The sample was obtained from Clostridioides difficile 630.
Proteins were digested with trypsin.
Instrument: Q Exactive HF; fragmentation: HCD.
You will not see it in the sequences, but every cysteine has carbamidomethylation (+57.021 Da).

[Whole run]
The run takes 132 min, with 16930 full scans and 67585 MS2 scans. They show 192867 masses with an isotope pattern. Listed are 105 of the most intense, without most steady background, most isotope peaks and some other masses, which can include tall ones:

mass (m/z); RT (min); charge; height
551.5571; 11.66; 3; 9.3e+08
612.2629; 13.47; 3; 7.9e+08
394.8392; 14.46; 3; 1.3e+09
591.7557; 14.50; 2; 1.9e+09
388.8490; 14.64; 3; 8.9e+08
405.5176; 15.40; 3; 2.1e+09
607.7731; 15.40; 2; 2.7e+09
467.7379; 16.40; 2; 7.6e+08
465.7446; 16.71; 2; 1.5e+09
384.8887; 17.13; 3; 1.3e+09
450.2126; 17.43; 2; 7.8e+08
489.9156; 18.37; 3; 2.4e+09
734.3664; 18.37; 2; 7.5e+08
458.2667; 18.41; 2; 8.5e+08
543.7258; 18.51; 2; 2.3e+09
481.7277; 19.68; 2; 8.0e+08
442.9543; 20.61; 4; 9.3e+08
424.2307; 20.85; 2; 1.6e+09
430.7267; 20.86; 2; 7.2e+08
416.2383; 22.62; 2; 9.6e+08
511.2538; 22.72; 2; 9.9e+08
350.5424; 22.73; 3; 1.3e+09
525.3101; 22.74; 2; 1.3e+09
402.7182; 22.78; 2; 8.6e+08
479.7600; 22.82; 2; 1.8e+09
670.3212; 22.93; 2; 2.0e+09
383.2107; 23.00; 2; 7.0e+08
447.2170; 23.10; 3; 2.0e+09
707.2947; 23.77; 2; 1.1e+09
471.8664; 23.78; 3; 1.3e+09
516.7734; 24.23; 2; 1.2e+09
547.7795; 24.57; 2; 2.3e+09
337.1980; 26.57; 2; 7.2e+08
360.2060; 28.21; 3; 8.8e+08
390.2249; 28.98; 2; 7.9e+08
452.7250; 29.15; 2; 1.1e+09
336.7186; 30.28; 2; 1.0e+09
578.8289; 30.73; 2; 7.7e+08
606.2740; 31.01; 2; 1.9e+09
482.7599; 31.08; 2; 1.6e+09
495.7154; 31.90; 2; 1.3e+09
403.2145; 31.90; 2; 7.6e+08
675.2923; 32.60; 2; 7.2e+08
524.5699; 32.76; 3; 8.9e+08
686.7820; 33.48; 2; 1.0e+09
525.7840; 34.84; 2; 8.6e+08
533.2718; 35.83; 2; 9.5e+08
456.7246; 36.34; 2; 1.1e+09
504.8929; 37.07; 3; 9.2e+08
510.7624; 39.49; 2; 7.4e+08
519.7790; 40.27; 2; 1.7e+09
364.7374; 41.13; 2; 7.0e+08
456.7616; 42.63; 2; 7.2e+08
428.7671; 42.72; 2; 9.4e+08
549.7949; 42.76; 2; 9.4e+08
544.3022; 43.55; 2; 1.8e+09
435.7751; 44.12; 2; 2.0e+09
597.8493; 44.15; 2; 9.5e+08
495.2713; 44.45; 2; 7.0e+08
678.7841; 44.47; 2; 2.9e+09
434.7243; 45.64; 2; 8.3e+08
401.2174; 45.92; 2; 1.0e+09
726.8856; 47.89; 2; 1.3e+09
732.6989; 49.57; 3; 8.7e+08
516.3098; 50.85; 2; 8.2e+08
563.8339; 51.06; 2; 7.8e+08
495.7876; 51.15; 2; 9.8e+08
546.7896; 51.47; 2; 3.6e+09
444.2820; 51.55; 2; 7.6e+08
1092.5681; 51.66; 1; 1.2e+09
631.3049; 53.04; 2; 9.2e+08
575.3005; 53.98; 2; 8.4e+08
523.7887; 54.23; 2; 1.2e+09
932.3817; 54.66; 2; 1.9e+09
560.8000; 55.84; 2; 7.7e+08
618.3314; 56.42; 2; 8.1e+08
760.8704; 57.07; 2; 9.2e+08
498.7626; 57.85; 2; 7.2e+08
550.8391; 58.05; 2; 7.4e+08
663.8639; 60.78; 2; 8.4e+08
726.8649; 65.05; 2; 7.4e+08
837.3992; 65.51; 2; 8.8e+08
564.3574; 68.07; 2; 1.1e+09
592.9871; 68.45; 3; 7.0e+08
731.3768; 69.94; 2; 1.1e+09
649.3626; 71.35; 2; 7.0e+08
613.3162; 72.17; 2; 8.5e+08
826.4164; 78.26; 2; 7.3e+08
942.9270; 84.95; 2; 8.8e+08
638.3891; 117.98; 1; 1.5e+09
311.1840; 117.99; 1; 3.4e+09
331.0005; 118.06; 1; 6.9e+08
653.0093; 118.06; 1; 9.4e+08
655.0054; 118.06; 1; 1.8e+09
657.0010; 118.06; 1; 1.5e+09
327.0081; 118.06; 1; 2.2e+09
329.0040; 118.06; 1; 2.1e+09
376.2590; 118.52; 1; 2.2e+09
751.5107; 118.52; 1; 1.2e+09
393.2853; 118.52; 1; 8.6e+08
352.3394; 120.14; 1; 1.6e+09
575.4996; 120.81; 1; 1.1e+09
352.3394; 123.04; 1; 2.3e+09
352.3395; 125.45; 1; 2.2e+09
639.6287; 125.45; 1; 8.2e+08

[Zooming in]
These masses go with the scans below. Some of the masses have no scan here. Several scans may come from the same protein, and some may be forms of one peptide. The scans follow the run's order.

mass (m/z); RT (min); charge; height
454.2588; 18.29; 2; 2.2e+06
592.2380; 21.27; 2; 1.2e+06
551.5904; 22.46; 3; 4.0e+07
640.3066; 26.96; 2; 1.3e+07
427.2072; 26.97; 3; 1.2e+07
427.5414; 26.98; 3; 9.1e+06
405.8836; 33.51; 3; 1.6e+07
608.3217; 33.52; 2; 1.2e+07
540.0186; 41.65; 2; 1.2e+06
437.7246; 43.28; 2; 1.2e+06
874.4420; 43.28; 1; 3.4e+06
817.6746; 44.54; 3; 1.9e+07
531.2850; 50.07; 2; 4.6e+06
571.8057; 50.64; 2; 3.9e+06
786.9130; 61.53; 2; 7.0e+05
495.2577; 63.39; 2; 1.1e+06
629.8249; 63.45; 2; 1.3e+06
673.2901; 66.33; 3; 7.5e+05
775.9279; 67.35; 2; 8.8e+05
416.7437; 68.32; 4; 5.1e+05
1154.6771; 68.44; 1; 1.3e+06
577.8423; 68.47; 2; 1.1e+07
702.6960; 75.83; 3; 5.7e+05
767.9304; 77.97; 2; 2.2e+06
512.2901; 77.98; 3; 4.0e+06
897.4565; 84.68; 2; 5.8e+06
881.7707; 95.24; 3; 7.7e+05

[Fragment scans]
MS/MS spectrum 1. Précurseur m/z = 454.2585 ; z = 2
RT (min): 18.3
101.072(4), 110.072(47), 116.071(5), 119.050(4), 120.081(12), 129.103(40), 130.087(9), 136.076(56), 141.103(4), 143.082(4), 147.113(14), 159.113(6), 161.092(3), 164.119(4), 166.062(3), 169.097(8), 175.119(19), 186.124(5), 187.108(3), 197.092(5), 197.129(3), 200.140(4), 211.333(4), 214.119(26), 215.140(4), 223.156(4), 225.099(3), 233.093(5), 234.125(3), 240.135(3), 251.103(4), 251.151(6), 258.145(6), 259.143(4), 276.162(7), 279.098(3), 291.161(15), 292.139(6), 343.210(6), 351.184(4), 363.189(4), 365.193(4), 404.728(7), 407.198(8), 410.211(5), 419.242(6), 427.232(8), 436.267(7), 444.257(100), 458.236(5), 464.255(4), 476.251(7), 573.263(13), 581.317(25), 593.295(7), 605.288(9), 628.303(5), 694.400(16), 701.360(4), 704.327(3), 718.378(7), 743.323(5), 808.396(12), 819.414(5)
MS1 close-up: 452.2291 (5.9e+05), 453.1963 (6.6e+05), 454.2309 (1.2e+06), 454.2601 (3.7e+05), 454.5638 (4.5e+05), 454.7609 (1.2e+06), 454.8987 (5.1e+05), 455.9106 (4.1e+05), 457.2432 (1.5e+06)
Candidate peptides:
#1 VNLHPATR [0.99]
Annotation:
- immonium H, 110.072
- int PA-CO, 141.103
- int PA, 169.097
- y1, 175.119
- a2, 186.124
- b2-NH3, 197.092
- b2, 214.119
- int LH-CO, 223.156
- int LH, 251.151
- y2-NH3, 259.143
- y5++, 291.161
- int NLH, 365.193
- y7++, 404.728
- int LHPA, 419.242
- y4-NH3, 427.232
- y4, 444.257
- y5, 581.317
- y6, 694.400

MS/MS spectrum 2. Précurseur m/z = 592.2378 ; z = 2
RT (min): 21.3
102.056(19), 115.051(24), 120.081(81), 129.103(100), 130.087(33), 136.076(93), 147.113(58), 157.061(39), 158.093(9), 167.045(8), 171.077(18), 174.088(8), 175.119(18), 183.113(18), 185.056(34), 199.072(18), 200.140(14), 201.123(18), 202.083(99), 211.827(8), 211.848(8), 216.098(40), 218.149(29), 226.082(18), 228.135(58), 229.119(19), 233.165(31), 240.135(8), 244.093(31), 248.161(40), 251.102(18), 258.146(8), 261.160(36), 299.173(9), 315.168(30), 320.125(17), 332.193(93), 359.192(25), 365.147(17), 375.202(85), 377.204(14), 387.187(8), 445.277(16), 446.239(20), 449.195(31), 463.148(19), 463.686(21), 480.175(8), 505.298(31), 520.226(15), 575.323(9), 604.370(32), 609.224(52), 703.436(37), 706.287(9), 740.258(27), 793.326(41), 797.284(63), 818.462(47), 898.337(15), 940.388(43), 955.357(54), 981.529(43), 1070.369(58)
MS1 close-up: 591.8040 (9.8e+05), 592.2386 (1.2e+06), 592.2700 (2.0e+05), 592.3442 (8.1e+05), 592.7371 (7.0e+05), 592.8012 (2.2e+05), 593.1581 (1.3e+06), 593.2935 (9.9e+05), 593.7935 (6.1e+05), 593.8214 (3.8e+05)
Candidate peptides:
#1 NEFSDADEEK [0.85]
Annotation:
- immonium E, 102.056
- immonium F, 120.081
- y1-H2O, 129.103
- y1-NH3, 130.087
- y1, 147.113
- a2, 216.098
- b2-H2O, 226.082
- b2, 244.093
- y2-H2O, 258.146
- y3-H2O, 387.187
- y4, 520.226
- y6, 706.287
- y7, 793.326
- y8, 940.388

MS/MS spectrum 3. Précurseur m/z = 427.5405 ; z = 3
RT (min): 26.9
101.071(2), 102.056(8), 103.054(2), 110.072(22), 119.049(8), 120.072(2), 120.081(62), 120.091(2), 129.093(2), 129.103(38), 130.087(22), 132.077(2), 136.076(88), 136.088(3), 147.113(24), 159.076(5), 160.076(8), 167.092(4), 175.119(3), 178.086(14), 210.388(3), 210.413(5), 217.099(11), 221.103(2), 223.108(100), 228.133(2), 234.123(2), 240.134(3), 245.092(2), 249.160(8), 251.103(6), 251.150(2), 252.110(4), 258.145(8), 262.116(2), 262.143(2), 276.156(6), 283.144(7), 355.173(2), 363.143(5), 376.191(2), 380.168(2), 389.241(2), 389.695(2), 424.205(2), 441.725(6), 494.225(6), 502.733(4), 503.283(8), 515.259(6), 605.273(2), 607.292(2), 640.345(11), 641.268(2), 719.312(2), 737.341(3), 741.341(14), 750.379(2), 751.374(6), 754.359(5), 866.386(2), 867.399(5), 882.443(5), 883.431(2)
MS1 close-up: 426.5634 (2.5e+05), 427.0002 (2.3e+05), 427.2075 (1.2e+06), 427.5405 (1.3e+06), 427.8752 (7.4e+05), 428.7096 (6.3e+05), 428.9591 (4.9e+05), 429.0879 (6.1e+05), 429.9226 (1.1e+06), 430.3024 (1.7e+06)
Candidate peptides:
#1 SYFNQHNIEK with an M+1 precursor [0.99]
Annotation:
- immonium Q, 101.071
- immonium E, 102.056
- immonium H, 110.072
- immonium F, 120.081
- y1-H2O, 129.103
- y1-NH3, 130.087
- immonium Y, 136.076
- y1, 147.113
- a2, 223.108
- int NI, 228.133
- int FN-CO, 234.123
- b2, 251.103
- int HN, 252.110
- y2-H2O, 258.145
- int FN, 262.116
- y2, 276.156
- y6-NH3++, 376.191
- int NQH, 380.168
- y3, 389.241
- y7++, 441.725
- b8-NH3++, 494.225
- b8++, 502.733
- y4, 503.283
- y8++, 515.259
- y5, 640.345
- y6-NH3, 751.374
- y7, 882.443

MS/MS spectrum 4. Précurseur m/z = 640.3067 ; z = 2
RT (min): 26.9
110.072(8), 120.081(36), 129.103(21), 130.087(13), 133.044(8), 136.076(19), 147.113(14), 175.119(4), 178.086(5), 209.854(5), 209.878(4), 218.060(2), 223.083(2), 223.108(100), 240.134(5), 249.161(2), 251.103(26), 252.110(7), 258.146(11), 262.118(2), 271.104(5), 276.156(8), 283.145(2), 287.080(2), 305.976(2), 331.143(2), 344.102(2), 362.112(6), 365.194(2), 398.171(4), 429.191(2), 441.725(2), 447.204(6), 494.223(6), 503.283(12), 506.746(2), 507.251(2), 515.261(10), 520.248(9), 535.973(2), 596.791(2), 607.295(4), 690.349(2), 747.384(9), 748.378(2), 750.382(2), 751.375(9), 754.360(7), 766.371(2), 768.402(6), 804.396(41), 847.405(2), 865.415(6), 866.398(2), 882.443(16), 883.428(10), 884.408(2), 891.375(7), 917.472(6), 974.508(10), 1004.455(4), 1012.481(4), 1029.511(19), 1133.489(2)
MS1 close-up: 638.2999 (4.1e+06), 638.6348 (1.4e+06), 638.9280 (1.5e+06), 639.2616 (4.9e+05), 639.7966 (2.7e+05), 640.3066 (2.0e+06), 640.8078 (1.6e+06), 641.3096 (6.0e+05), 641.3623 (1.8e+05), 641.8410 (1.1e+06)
Candidate peptides:
#1 SYFNQHNIEK [0.99]
Annotation:
- immonium H, 110.072
- immonium F, 120.081
- y1-H2O, 129.103
- y1-NH3, 130.087
- immonium Y, 136.076
- y1, 147.113
- a2, 223.108
- b2, 251.103
- int HN, 252.110
- y2-H2O, 258.146
- int FN, 262.118
- y2, 276.156
- int HNI, 365.194
- b3, 398.171
- y7++, 441.725
- b8-NH3++, 494.223
- y4, 503.283
- y8-NH3++, 506.746
- y8-NH3++ isotope, 507.251
- y8++, 515.261
- y9++, 596.791
- y6-NH3, 751.375
- y6, 768.402
- y7-NH3, 865.415
- y7, 882.443
- b7, 891.375
- b8, 1004.455
- y8-NH3, 1012.481
- y8, 1029.511

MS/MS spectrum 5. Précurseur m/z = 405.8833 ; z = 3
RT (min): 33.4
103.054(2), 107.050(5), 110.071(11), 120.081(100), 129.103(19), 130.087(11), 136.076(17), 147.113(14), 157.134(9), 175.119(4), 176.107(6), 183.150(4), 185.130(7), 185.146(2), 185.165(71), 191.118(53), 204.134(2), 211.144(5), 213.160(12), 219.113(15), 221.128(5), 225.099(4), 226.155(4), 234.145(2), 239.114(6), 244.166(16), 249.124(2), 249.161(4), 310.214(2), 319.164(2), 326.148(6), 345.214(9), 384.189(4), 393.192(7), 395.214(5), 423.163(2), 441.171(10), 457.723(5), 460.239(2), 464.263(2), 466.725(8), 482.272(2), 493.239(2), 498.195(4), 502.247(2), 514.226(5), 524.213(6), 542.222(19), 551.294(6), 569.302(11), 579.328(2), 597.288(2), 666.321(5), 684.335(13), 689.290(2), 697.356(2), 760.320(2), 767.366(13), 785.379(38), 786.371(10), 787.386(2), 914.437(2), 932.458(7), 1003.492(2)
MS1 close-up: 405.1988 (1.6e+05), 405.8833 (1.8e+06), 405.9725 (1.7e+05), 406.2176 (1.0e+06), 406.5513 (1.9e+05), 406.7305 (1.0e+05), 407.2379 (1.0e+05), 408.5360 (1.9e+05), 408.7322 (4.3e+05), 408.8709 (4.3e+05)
Candidate peptides:
#1 VIAFTDSHTPK [0.99]
Annotation:
- immonium H, 110.071
- immonium F, 120.081
- y1-H2O, 129.103
- y1-NH3, 130.087
- y1, 147.113
- int IA-CO, 157.134
- int IA, 185.130
- a2, 185.165
- int AF-CO, 191.118
- b2, 213.160
- int AF, 219.113
- int FT-CO, 221.128
- int SH, 225.099
- y2-H2O, 226.155
- int HT, 239.114
- y2, 244.166
- int FT, 249.124
- int SHT, 326.148
- y3, 345.214
- y7-H2O++, 384.189
- y7++, 393.192
- int TDSH, 441.171
- y8-H2O++, 457.723
- y4-H2O, 464.263
- y8++, 466.725
- y4, 482.272
- y9-H2O++, 493.239
- y9++, 502.247
- y5-H2O, 551.294
- y5, 569.302
- y6-H2O, 666.321
- y6, 684.335
- y7-H2O, 767.366
- y7, 785.379
- y8-H2O, 914.437
- y8, 932.458
- y9, 1003.492

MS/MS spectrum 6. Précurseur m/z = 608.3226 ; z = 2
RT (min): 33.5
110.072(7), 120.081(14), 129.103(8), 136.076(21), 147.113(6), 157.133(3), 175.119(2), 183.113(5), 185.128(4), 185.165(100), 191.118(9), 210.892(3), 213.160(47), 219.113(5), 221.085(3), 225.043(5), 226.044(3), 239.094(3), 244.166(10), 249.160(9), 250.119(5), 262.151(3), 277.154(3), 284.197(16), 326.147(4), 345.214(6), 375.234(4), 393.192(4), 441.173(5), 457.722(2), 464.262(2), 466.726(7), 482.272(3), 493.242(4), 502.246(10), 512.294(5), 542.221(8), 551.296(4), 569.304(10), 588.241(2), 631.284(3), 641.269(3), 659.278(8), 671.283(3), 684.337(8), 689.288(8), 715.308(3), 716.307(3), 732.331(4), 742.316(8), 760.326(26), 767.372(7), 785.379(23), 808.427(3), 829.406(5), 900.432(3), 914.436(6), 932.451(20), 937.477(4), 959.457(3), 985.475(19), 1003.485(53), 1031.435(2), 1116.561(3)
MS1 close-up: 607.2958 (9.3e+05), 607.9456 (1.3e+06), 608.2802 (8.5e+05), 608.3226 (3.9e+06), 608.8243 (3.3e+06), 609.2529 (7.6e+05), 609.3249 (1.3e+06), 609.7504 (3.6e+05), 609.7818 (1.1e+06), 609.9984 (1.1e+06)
Same neutral mass as scan 5, in a different charge state and at about the same time. The peaks in common include that scan's y5, y6, y7, y7++, y8, y8++, y9 and y9++.
Candidate peptides:
#1 VIAFTDSHTPK [0.99]
Annotation:
- immonium H, 110.072
- immonium F, 120.081
- y1-H2O, 129.103
- y1, 147.113
- int IA-CO, 157.133
- int IA, 185.128
- a2, 185.165
- int AF-CO, 191.118
- b2, 213.160
- int AF, 219.113
- y2, 244.166
- b3, 284.197
- int SHT, 326.147
- y3, 345.214
- y7++, 393.192
- int TDSH, 441.173
- y8-H2O++, 457.722
- y4-H2O, 464.262
- y8++, 466.726
- y4, 482.272
- y9-H2O++, 493.242
- y9++, 502.246
- y5-H2O, 551.296
- y5, 569.304
- y6, 684.337
- y7-H2O, 767.372
- y7, 785.379
- y8-H2O, 914.436
- y8, 932.451
- y9-H2O, 985.475
- y9, 1003.485
- y10, 1116.561

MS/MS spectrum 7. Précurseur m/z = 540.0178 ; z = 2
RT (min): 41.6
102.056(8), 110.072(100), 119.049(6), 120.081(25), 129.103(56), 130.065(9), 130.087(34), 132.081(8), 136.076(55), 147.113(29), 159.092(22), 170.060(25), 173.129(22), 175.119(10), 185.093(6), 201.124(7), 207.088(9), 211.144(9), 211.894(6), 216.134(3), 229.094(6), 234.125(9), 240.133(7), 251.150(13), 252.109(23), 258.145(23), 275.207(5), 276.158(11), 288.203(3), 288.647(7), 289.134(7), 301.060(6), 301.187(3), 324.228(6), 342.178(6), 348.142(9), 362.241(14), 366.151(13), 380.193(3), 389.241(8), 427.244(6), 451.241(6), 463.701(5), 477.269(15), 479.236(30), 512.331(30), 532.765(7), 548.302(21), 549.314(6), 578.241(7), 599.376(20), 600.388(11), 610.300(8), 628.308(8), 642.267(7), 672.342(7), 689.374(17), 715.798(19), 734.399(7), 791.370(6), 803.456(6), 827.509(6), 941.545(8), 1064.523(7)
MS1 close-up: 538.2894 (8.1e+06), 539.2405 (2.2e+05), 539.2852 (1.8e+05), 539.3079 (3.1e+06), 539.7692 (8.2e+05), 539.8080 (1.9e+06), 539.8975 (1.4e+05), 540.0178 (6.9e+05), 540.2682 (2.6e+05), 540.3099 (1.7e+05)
Candidate peptides: no reliable match
Some peaks fit a peptide that may have been co-isolated: HNNLPLLEK [z=2] - y1 147.113, b2 252.109, y2 276.158, b3 366.151, y3 389.241, b4 479.236, y5 599.376, b6 689.374

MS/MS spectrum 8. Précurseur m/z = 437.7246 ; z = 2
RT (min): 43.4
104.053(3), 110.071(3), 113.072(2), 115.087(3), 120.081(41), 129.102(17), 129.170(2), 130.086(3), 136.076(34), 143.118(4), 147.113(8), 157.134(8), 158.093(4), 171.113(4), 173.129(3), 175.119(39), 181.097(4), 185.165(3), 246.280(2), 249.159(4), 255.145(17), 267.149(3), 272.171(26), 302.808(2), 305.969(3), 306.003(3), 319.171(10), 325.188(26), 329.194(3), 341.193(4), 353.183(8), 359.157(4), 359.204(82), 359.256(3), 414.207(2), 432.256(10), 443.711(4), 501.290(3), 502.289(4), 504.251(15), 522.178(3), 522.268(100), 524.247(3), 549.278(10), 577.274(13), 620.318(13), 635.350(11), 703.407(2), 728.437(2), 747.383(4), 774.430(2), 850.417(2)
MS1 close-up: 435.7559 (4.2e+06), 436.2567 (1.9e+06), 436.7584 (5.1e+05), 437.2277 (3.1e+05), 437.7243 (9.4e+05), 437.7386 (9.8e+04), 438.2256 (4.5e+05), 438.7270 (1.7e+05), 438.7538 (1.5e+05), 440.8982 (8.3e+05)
Candidate peptides:
#1 (-17.03)-QGALYSPR [0.99]
Annotation:
- immonium Y, 136.076
- y1-NH3, 158.093
- y1, 175.119
- y2-NH3, 255.145
- y2, 272.171
- a4, 325.188
- y3-H2O, 341.193
- b4, 353.183
- y3, 359.204
- y4, 522.268
- y5, 635.350
Another precursor seems to contribute: REAGYIGMIGSR [z=3] - y3 319.171, b4 414.207, y4 432.256, b5 577.274, y6 620.318, b7 747.383

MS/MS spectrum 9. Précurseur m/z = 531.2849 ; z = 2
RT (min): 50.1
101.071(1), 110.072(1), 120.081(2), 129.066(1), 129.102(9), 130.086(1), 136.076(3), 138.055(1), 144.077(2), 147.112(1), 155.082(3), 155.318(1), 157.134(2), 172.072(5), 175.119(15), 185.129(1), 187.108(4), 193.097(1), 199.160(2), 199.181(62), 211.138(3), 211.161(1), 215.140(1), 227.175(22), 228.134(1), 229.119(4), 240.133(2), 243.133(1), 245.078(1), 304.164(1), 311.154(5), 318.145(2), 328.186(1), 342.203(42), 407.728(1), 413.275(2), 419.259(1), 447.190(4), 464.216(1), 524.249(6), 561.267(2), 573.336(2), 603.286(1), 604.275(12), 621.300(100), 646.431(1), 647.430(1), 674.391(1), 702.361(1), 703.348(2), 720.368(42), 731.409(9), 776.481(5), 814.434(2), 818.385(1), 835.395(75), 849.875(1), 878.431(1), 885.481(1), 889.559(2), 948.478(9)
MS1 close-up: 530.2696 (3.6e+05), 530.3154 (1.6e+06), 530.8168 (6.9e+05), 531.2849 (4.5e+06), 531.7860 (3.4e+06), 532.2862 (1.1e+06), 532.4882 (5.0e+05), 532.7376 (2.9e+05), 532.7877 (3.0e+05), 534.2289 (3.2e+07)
Candidate peptides:
#1 IIDVPGYER [0.99]
Annotation:
- immonium Y, 136.076
- int PG, 155.082
- y1, 175.119
- a2, 199.181
- b2, 227.175
- int ID, 229.119
- y2, 304.164
- y5++, 311.154
- int PGY, 318.145
- int IDV, 328.186
- b3, 342.203
- int PGYE, 447.190
- y4, 524.249
- y5-H2O, 603.286
- y5-NH3, 604.275
- y5, 621.300
- y6-H2O, 702.361
- y6-NH3, 703.348
- y6, 720.368
- y7, 835.395
- y8, 948.478

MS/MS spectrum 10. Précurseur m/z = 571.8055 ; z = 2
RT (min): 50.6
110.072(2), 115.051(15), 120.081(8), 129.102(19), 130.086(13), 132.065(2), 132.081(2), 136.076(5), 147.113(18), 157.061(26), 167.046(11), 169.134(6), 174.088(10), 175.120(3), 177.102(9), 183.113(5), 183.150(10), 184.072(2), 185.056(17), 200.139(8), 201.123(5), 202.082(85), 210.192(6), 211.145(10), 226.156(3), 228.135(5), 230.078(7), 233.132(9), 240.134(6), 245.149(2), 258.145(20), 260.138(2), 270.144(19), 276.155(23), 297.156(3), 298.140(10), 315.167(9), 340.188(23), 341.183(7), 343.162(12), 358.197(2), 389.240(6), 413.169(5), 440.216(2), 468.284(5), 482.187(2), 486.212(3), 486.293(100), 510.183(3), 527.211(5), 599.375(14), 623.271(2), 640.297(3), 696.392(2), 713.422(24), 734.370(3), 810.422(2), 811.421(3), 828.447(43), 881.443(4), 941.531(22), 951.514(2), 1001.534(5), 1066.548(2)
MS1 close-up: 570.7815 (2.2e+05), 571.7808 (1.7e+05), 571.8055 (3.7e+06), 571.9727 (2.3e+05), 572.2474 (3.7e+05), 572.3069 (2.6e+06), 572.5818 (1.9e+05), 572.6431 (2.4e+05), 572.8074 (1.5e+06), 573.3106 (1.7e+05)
Candidate peptides:
#1 SNLDNLPIEK [0.99]
Annotation:
- y1-H2O, 129.102
- y1-NH3, 130.086
- y1, 147.113
- a2, 174.088
- int LP-CO, 183.150
- b2-H2O, 184.072
- b2-NH3, 185.056
- int NL-CO, 200.139
- b2, 202.082
- int LP, 211.145
- int NL, 228.135
- int DN, 230.078
- y2-H2O, 258.145
- y2, 276.155
- b3-H2O, 297.156
- b3-NH3, 298.140
- b3, 315.167
- int PIE, 340.188
- int NLD, 343.162
- y3, 389.240
- b4-NH3, 413.169
- int DNLP, 440.216
- y4-H2O, 468.284
- y4, 486.293
- b5-NH3, 527.211
- y5, 599.375
- b6-NH3, 640.297
- y6-NH3, 696.392
- y6, 713.422
- y7-NH3, 811.421
- y7, 828.447
- y8, 941.531

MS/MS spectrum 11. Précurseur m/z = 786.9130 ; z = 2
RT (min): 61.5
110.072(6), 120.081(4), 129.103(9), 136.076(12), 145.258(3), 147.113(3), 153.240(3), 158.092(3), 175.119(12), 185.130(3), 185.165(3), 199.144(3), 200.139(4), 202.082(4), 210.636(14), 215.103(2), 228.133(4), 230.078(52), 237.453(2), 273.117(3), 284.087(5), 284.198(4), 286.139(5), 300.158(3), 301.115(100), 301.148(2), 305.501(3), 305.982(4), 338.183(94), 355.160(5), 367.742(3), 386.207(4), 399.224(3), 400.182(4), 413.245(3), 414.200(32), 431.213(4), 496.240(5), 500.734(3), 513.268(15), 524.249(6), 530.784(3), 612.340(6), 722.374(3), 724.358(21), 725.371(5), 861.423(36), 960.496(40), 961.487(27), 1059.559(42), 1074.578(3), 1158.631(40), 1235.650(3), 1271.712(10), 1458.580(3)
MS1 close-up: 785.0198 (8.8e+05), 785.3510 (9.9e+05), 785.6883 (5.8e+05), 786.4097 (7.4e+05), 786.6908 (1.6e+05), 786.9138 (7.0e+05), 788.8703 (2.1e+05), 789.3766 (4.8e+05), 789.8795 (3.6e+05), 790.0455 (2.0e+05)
Candidate peptides:
#1 NDAIVVVHSALDYR with an M+1 precursor [0.99]
Annotation:
- immonium H, 110.072
- immonium Y, 136.076
- y1-NH3, 158.092
- y1, 175.119
- int AI, 185.130
- int VV, 199.144
- a2, 202.082
- b2, 230.078
- a3, 273.117
- b3-NH3, 284.087
- int AIV, 284.198
- int DAI, 300.158
- b3, 301.115
- y2, 338.183
- a4, 386.207
- int DAIV, 399.224
- b4, 414.200
- y7++, 431.213
- b5-NH3, 496.240
- b5, 513.268
- b6, 612.340
- y6, 724.358
- y7, 861.423
- y8, 960.496
- y9, 1059.559
- y10, 1158.631
- y11, 1271.712

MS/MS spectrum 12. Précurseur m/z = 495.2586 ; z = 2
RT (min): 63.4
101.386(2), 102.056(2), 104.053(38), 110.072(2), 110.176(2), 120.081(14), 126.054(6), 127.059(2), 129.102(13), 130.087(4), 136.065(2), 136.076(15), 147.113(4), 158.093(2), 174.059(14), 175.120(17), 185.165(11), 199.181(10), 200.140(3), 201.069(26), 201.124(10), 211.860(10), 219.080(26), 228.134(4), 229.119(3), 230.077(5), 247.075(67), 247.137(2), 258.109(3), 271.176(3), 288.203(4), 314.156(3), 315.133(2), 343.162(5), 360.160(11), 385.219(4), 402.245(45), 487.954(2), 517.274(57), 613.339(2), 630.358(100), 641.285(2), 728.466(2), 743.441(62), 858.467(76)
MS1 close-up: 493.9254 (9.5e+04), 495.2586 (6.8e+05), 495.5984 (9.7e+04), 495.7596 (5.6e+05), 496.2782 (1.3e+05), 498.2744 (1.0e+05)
Candidate peptides:
#1 MDIIDNLR [0.99]
Annotation:
- immonium M, 104.053
- y1-NH3, 158.093
- y1, 175.120
- int NL-CO, 200.140
- int DI-CO, 201.124
- a2, 219.080
- int NL, 228.134
- int DI, 229.119
- int DN, 230.077
- b2, 247.075
- y2-NH3, 271.176
- y2, 288.203
- int IDN, 343.162
- b3, 360.160
- y3-NH3, 385.219
- y3, 402.245
- y4, 517.274
- y5, 630.358
- y6, 743.441
- y7, 858.467

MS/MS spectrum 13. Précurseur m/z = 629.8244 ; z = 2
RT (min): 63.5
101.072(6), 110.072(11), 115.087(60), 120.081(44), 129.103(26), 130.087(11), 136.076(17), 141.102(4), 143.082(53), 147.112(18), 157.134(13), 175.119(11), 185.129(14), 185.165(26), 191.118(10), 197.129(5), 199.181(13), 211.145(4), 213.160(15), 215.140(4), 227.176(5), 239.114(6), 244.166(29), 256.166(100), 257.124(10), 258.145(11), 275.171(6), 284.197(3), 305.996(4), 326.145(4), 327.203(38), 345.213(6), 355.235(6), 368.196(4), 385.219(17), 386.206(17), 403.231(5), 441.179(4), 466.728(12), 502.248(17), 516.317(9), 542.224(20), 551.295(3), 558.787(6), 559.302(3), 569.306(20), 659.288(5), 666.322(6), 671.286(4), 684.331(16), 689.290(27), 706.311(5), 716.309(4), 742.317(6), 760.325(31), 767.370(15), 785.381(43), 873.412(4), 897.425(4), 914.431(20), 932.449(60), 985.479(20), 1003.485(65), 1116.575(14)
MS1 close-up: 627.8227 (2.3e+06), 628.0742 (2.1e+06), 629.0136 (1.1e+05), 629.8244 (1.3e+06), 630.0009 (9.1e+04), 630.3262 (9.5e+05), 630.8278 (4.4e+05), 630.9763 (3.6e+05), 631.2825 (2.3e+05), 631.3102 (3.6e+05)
Compared with scan 6, this peptide measures about 43.00 Da heavier. The peaks in common include scan 6's y5, y6, y7, y8, y8++, y9, y9++ and y10. Shifted by that mass: that scan's b2 to 256.166, b3 to 327.203.
Candidate peptides:
#1 (+43.01)-VIAFTDSHTPK [0.85]
Annotation:
- immonium H, 110.072
- a1, 115.087
- immonium F, 120.081
- y1-H2O, 129.103
- y1-NH3, 130.087
- b1, 143.082
- y1, 147.112
- int IA-CO, 157.134
- int IA, 185.129
- int HT, 239.114
- y2, 244.166
- b2, 256.166
- int SHT, 326.145
- b3, 327.203
- y3, 345.213
- y8++, 466.728
- y9++, 502.248
- y5-H2O, 551.295
- y10++, 558.787
- y5, 569.306
- y6-H2O, 666.322
- y6, 684.331
- y7-H2O, 767.370
- y7, 785.381
- b8, 914.431
- y8, 932.449
- y9-H2O, 985.479
- y9, 1003.485
- y10, 1116.575

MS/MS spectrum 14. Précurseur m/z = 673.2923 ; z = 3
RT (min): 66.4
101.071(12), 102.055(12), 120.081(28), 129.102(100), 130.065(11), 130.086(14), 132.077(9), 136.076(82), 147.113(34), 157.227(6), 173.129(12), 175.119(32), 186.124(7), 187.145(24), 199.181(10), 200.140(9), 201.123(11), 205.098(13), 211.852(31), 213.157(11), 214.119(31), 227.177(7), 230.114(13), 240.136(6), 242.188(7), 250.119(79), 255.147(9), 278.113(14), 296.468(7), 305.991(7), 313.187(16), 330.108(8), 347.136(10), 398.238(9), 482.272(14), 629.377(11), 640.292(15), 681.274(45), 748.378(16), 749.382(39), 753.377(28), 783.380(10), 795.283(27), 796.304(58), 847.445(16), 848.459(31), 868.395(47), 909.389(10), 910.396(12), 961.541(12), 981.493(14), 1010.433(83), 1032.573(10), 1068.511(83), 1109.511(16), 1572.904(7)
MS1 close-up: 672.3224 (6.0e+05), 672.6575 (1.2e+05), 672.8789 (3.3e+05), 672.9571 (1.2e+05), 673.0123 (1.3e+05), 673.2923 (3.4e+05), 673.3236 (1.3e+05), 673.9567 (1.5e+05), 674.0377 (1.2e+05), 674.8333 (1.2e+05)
Candidate peptides: no confident match

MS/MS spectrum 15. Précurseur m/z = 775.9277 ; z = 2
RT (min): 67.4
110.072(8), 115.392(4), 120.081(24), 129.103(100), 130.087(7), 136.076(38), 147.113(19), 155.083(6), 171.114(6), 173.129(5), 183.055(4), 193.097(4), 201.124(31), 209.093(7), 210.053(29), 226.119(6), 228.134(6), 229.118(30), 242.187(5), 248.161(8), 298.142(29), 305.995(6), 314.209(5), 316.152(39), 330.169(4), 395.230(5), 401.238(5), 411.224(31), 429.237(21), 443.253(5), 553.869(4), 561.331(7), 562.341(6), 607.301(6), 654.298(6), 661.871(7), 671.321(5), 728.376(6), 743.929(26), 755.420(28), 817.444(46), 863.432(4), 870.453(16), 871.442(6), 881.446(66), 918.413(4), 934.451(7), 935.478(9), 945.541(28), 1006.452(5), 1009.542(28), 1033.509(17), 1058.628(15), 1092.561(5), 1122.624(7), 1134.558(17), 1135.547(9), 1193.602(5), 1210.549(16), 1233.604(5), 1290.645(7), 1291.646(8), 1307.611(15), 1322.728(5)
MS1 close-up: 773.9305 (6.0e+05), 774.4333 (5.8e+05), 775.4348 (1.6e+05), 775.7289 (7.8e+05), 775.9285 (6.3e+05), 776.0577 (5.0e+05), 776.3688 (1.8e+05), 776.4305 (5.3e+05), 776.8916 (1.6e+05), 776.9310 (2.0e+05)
Candidate peptides:
#1 VESLIKPIEM(+15.99)FTK [0.99]
Annotation:
- immonium F, 120.081
- y1-H2O, 129.103
- y1-NH3, 130.087
- y1, 147.113
- a2, 201.124
- b2, 229.118
- y2, 248.161
- b3-H2O, 298.142
- int SLI, 314.209
- b3, 316.152
- int ESL, 330.169
- y3, 395.230
- a4, 401.238
- b4-H2O, 411.224
- b4, 429.237
- int ESLI, 443.253
- y11++, 661.871
- prec-CH4SO++, 743.929
- y7-CH4SO, 817.444
- y7-H2O, 863.432
- y7, 881.446
- y8-CH4SO, 945.541
- y8, 1009.542
- y9-CH4SO, 1058.628
- y9, 1122.624
- y11, 1322.728

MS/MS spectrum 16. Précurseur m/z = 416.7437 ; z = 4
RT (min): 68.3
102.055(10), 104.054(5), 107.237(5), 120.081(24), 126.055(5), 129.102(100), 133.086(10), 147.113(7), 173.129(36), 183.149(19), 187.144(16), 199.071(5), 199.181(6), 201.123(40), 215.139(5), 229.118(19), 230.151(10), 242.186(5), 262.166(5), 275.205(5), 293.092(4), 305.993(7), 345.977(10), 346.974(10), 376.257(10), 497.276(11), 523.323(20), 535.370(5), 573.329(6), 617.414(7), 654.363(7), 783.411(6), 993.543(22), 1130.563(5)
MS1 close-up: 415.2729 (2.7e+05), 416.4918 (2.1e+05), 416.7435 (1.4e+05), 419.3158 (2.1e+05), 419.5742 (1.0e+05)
Candidate peptides:
#1 VESLIKPIEMFTKK with an M+1 precursor [0.99]
Annotation:
- immonium E, 102.055
- immonium M, 104.054
- immonium F, 120.081
- y1-H2O, 129.102
- y1, 147.113
- a2, 201.123
- b2, 229.118
- y4++, 262.166
- y2, 275.205
- y3, 376.257
- y8++, 497.276
- y4, 523.323
- y5, 654.363
- y6, 783.411
- y8, 993.543

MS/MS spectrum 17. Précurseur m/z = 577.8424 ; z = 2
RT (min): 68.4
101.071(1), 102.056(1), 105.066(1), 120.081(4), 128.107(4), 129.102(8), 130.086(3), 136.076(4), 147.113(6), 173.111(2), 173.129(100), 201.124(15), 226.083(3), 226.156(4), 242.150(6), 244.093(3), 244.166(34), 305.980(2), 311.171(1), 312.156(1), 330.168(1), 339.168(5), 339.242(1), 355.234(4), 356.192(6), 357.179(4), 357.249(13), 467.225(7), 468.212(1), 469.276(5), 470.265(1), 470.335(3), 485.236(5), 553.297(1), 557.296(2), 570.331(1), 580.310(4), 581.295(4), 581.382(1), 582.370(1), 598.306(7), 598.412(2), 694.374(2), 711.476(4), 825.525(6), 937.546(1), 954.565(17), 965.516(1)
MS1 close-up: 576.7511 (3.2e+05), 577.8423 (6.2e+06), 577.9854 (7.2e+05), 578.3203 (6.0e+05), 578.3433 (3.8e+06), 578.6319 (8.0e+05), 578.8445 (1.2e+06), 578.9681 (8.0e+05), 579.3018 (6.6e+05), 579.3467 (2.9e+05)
Candidate peptides:
#1 SIENLQILPK [0.99]
Annotation:
- immonium Q, 101.071
- immonium E, 102.056
- y1-H2O, 129.102
- y1-NH3, 130.086
- y1, 147.113
- a2, 173.129
- b2, 201.124
- int EN-H2O, 226.083
- y2-H2O, 226.156
- int LQ, 242.150
- int EN, 244.093
- y2, 244.166
- b3-H2O, 312.156
- b3, 330.168
- int IEN-H2O, 339.168
- y3-H2O, 339.242
- int LQI, 355.234
- int NLQ, 356.192
- int IEN, 357.179
- y3, 357.249
- y8-NH3++, 469.276
- int IENL, 470.265
- y4, 470.335
- int ENLQ, 485.236
- b5, 557.296
- y6, 711.476
- y7, 825.525
- y8-NH3, 937.546
- y8, 954.565

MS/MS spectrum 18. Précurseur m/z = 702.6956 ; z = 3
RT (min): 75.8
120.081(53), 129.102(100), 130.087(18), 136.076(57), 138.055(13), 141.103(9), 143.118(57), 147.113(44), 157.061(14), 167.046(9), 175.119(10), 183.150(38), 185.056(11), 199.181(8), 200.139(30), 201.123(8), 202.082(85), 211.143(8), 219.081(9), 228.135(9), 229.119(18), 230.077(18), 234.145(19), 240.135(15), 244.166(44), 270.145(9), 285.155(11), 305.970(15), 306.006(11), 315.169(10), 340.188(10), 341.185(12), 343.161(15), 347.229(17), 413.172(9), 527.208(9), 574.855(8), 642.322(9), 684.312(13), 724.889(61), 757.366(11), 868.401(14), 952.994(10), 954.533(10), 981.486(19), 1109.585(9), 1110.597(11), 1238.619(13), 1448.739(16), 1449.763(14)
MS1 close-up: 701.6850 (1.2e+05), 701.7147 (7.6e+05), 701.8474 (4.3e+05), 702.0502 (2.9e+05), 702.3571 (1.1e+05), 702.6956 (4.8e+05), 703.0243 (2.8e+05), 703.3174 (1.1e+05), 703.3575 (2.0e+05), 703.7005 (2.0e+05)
Candidate peptides:
#1 SNLDNLPIEKIENYDLSK with an M+1 precursor [0.70]
#2 SNLDN(+0.98)LPIEKIENYDLSK [0.25]
Deamidation and a 13C precursor both add about 1 Da.
Annotation under the best match:
- y1-H2O, 129.102
- y1-NH3, 130.087
- immonium Y, 136.076
- y1, 147.113
- b2-NH3, 185.056
- b2, 202.082
- y2, 234.145
- b3, 315.169
- int PIE, 340.188
- int NLD, 343.161
- y3, 347.229
- b4-NH3, 413.172
- b5-NH3, 527.208
- y12++, 724.889
- y7, 868.401
- y8, 981.486
- y9, 1109.585
- y9 isotope, 1110.597
- y10, 1238.619
- y12, 1448.739

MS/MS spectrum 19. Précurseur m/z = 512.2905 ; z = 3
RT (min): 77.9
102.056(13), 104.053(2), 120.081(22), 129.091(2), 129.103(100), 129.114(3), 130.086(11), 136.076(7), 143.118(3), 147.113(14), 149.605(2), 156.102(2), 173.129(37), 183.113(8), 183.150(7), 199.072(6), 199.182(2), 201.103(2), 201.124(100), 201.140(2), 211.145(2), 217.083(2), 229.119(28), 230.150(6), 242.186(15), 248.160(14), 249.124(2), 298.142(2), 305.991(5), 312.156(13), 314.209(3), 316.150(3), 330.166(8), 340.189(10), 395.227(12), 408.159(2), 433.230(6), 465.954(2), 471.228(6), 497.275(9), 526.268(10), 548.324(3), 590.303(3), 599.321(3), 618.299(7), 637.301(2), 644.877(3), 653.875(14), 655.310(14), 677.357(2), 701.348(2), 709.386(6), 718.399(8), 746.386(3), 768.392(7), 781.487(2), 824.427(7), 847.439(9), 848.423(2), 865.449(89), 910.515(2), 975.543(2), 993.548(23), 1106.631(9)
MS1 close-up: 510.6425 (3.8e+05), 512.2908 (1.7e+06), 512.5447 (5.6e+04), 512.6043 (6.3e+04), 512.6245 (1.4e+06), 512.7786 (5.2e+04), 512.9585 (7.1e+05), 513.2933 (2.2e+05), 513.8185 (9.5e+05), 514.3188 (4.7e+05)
Compared with scan 15, the neutral mass is about 15.99 Da lighter. Recurring here: scan 15's b2, b3, y1, y2 and y3. Shifted by that mass, divided by the ion's charge: scan 15's y7 to 865.449, y8 to 993.548, y9 to 1106.631, y11++ to 653.875.
Candidate peptides:
#1 VESLIKPIEMFTK [0.99]
Annotation:
- immonium E, 102.056
- immonium M, 104.053
- immonium F, 120.081
- y1-H2O, 129.103
- y1-NH3, 130.086
- y1, 147.113
- int PI-CO, 183.150
- int ES-H2O, 199.072
- a2, 201.124
- int PI, 211.145
- int ES, 217.083
- b2, 229.119
- y2-H2O, 230.150
- int IK, 242.186
- y2, 248.160
- int FT, 249.124
- b3-H2O, 298.142
- int ESL-H2O, 312.156
- int SLI, 314.209
- b3, 316.150
- int ESL, 330.166
- int PIE, 340.189
- y3, 395.227
- int EMF, 408.159
- y7++, 433.230
- int PIEM, 471.228
- y8++, 497.275
- y4, 526.268
- int PIEMF, 618.299
- y5-H2O, 637.301
- y11-H2O++, 644.877
- y11++, 653.875
- y5, 655.310
- y12-H2O++, 709.386
- y12++, 718.399
- y6, 768.392
- y7-H2O, 847.439
- y7-NH3, 848.423
- y7, 865.449
- y8-H2O, 975.543
- y8, 993.548
- y9, 1106.631

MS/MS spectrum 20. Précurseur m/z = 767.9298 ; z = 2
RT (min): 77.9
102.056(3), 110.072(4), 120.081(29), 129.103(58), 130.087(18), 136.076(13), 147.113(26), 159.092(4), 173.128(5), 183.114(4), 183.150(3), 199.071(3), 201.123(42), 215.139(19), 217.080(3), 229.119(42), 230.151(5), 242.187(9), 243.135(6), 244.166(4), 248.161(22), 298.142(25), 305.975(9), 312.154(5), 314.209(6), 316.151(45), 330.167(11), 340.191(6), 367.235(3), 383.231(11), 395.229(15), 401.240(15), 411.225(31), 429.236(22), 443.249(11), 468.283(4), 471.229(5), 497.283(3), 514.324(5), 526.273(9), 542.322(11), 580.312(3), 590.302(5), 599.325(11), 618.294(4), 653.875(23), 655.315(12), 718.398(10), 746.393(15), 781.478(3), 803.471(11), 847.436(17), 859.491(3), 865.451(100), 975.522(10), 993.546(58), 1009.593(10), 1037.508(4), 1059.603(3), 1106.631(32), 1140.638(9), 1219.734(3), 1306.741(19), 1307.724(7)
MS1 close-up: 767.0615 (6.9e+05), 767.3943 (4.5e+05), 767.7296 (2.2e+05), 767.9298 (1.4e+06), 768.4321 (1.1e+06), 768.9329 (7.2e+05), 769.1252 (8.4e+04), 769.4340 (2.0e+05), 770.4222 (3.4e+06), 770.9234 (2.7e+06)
The same neutral mass as scan 19, at another charge and at about the same time. The peaks in common include that scan's y3, y4, y5, y7, y8, y9, y11++ and y12++.
Candidate peptides:
#1 VESLIKPIEMFTK [0.99]
Annotation:
- immonium E, 102.056
- immonium F, 120.081
- y1-H2O, 129.103
- y1-NH3, 130.087
- y1, 147.113
- int ES-H2O, 199.071
- a2, 201.123
- int IE-CO, 215.139
- int ES, 217.080
- b2, 229.119
- y2-H2O, 230.151
- int IK, 242.187
- int IE, 243.135
- y2, 248.161
- b3-H2O, 298.142
- int ESL-H2O, 312.154
- int SLI, 314.209
- b3, 316.151
- int ESL, 330.167
- y3, 395.229
- a4, 401.240
- b4-H2O, 411.225
- b4, 429.236
- int ESLI, 443.249
- int KPIE, 468.283
- int PIEM, 471.229
- a5, 514.324
- y4, 526.273
- b5, 542.322
- int PIEMF, 618.294
- y11++, 653.875
- y5, 655.315
- y12++, 718.398
- y7-H2O, 847.436
- y7, 865.451
- y8, 993.546
- b9, 1009.593
- y9, 1106.631
- b10, 1140.638
- y11, 1306.741

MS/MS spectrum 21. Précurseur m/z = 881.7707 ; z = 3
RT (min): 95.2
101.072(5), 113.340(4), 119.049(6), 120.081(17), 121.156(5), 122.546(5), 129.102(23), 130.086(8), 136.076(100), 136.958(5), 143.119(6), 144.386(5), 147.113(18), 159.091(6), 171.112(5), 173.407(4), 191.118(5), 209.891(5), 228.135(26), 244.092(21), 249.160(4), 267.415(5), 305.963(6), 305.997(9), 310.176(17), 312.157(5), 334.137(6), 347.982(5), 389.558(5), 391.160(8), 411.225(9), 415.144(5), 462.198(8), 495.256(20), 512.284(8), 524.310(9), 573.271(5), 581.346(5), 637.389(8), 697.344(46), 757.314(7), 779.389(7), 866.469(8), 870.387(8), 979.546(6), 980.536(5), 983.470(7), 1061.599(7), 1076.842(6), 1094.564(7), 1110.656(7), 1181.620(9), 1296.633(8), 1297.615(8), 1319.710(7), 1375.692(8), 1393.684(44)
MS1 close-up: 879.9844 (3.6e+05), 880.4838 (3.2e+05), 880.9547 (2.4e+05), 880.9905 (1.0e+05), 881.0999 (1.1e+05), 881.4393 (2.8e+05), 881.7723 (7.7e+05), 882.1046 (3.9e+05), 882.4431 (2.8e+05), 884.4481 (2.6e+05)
Candidate peptides: none found

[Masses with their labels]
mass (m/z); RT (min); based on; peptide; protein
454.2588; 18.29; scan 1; VNLHPATR; MoxR family ATPase (A0A9P3U4G1)
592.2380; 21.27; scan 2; NEFSDADEEK; MoxR family ATPase (A0A9P3U4G1)
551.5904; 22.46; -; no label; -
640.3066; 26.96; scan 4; SYFNQHNIEK; Isochorismatase (Q18BR6)
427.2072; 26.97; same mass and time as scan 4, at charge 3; SYFNQHNIEK; Isochorismatase (Q18BR6)
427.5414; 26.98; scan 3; SYFNQHNIEK with an M+1 precursor; Isochorismatase (Q18BR6)
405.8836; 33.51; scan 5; VIAFTDSHTPK; Isochorismatase (Q18BR6)
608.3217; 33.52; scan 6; VIAFTDSHTPK; Isochorismatase (Q18BR6)
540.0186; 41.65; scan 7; no label; -
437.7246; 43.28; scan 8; (-17.03)-QGALYSPR; Isochorismatase (Q18BR6)
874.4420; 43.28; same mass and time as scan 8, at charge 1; (-17.03)-QGALYSPR; Isochorismatase (Q18BR6)
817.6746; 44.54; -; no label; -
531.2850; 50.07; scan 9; IIDVPGYER; MoxR family ATPase (A0A9P3U4G1)
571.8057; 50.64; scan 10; SNLDNLPIEK; Isochorismatase (Q18BR6)
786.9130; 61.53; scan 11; NDAIVVVHSALDYR with an M+1 precursor; MoxR family ATPase (A0A9P3U4G1)
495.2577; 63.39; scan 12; MDIIDNLR; MoxR family ATPase (A0A9P3U4G1)
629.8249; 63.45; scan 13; (+43.01)-VIAFTDSHTPK; Isochorismatase (Q18BR6)
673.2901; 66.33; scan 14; no label; -
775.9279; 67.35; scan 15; VESLIKPIEM(+15.99)FTK; Isochorismatase (Q18BR6)
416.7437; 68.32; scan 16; VESLIKPIEMFTKK with an M+1 precursor; Isochorismatase (Q18BR6)
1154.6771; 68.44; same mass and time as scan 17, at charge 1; SIENLQILPK; Isochorismatase (Q18BR6)
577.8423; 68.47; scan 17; SIENLQILPK; Isochorismatase (Q18BR6)
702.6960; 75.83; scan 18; SNLDNLPIEKIENYDLSK with an M+1 precursor (uncertain); Isochorismatase (Q18BR6)
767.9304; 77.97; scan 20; VESLIKPIEMFTK; Isochorismatase (Q18BR6)
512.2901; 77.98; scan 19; VESLIKPIEMFTK; Isochorismatase (Q18BR6)
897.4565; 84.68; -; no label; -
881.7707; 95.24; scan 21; no label; -

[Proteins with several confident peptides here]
- Scans 1, 2, 9, 11 and 12: 5 peptides of MoxR family ATPase (KRQ00_003954, A0A9P3U4G1). These scans cover residues 1-8, 140-153, 155-171 and 213-222 of its 309 residues.
- Scans 3, 4, 5, 6, 8, 10, 13, 15, 16, 17, 18, 19 and 20: 8 peptides of Isochorismatase (CD630_14010, Q18BR6). These scans cover residues 13-30, 45-66, 74-84, 110-119 and 159-168 of its 211 residues.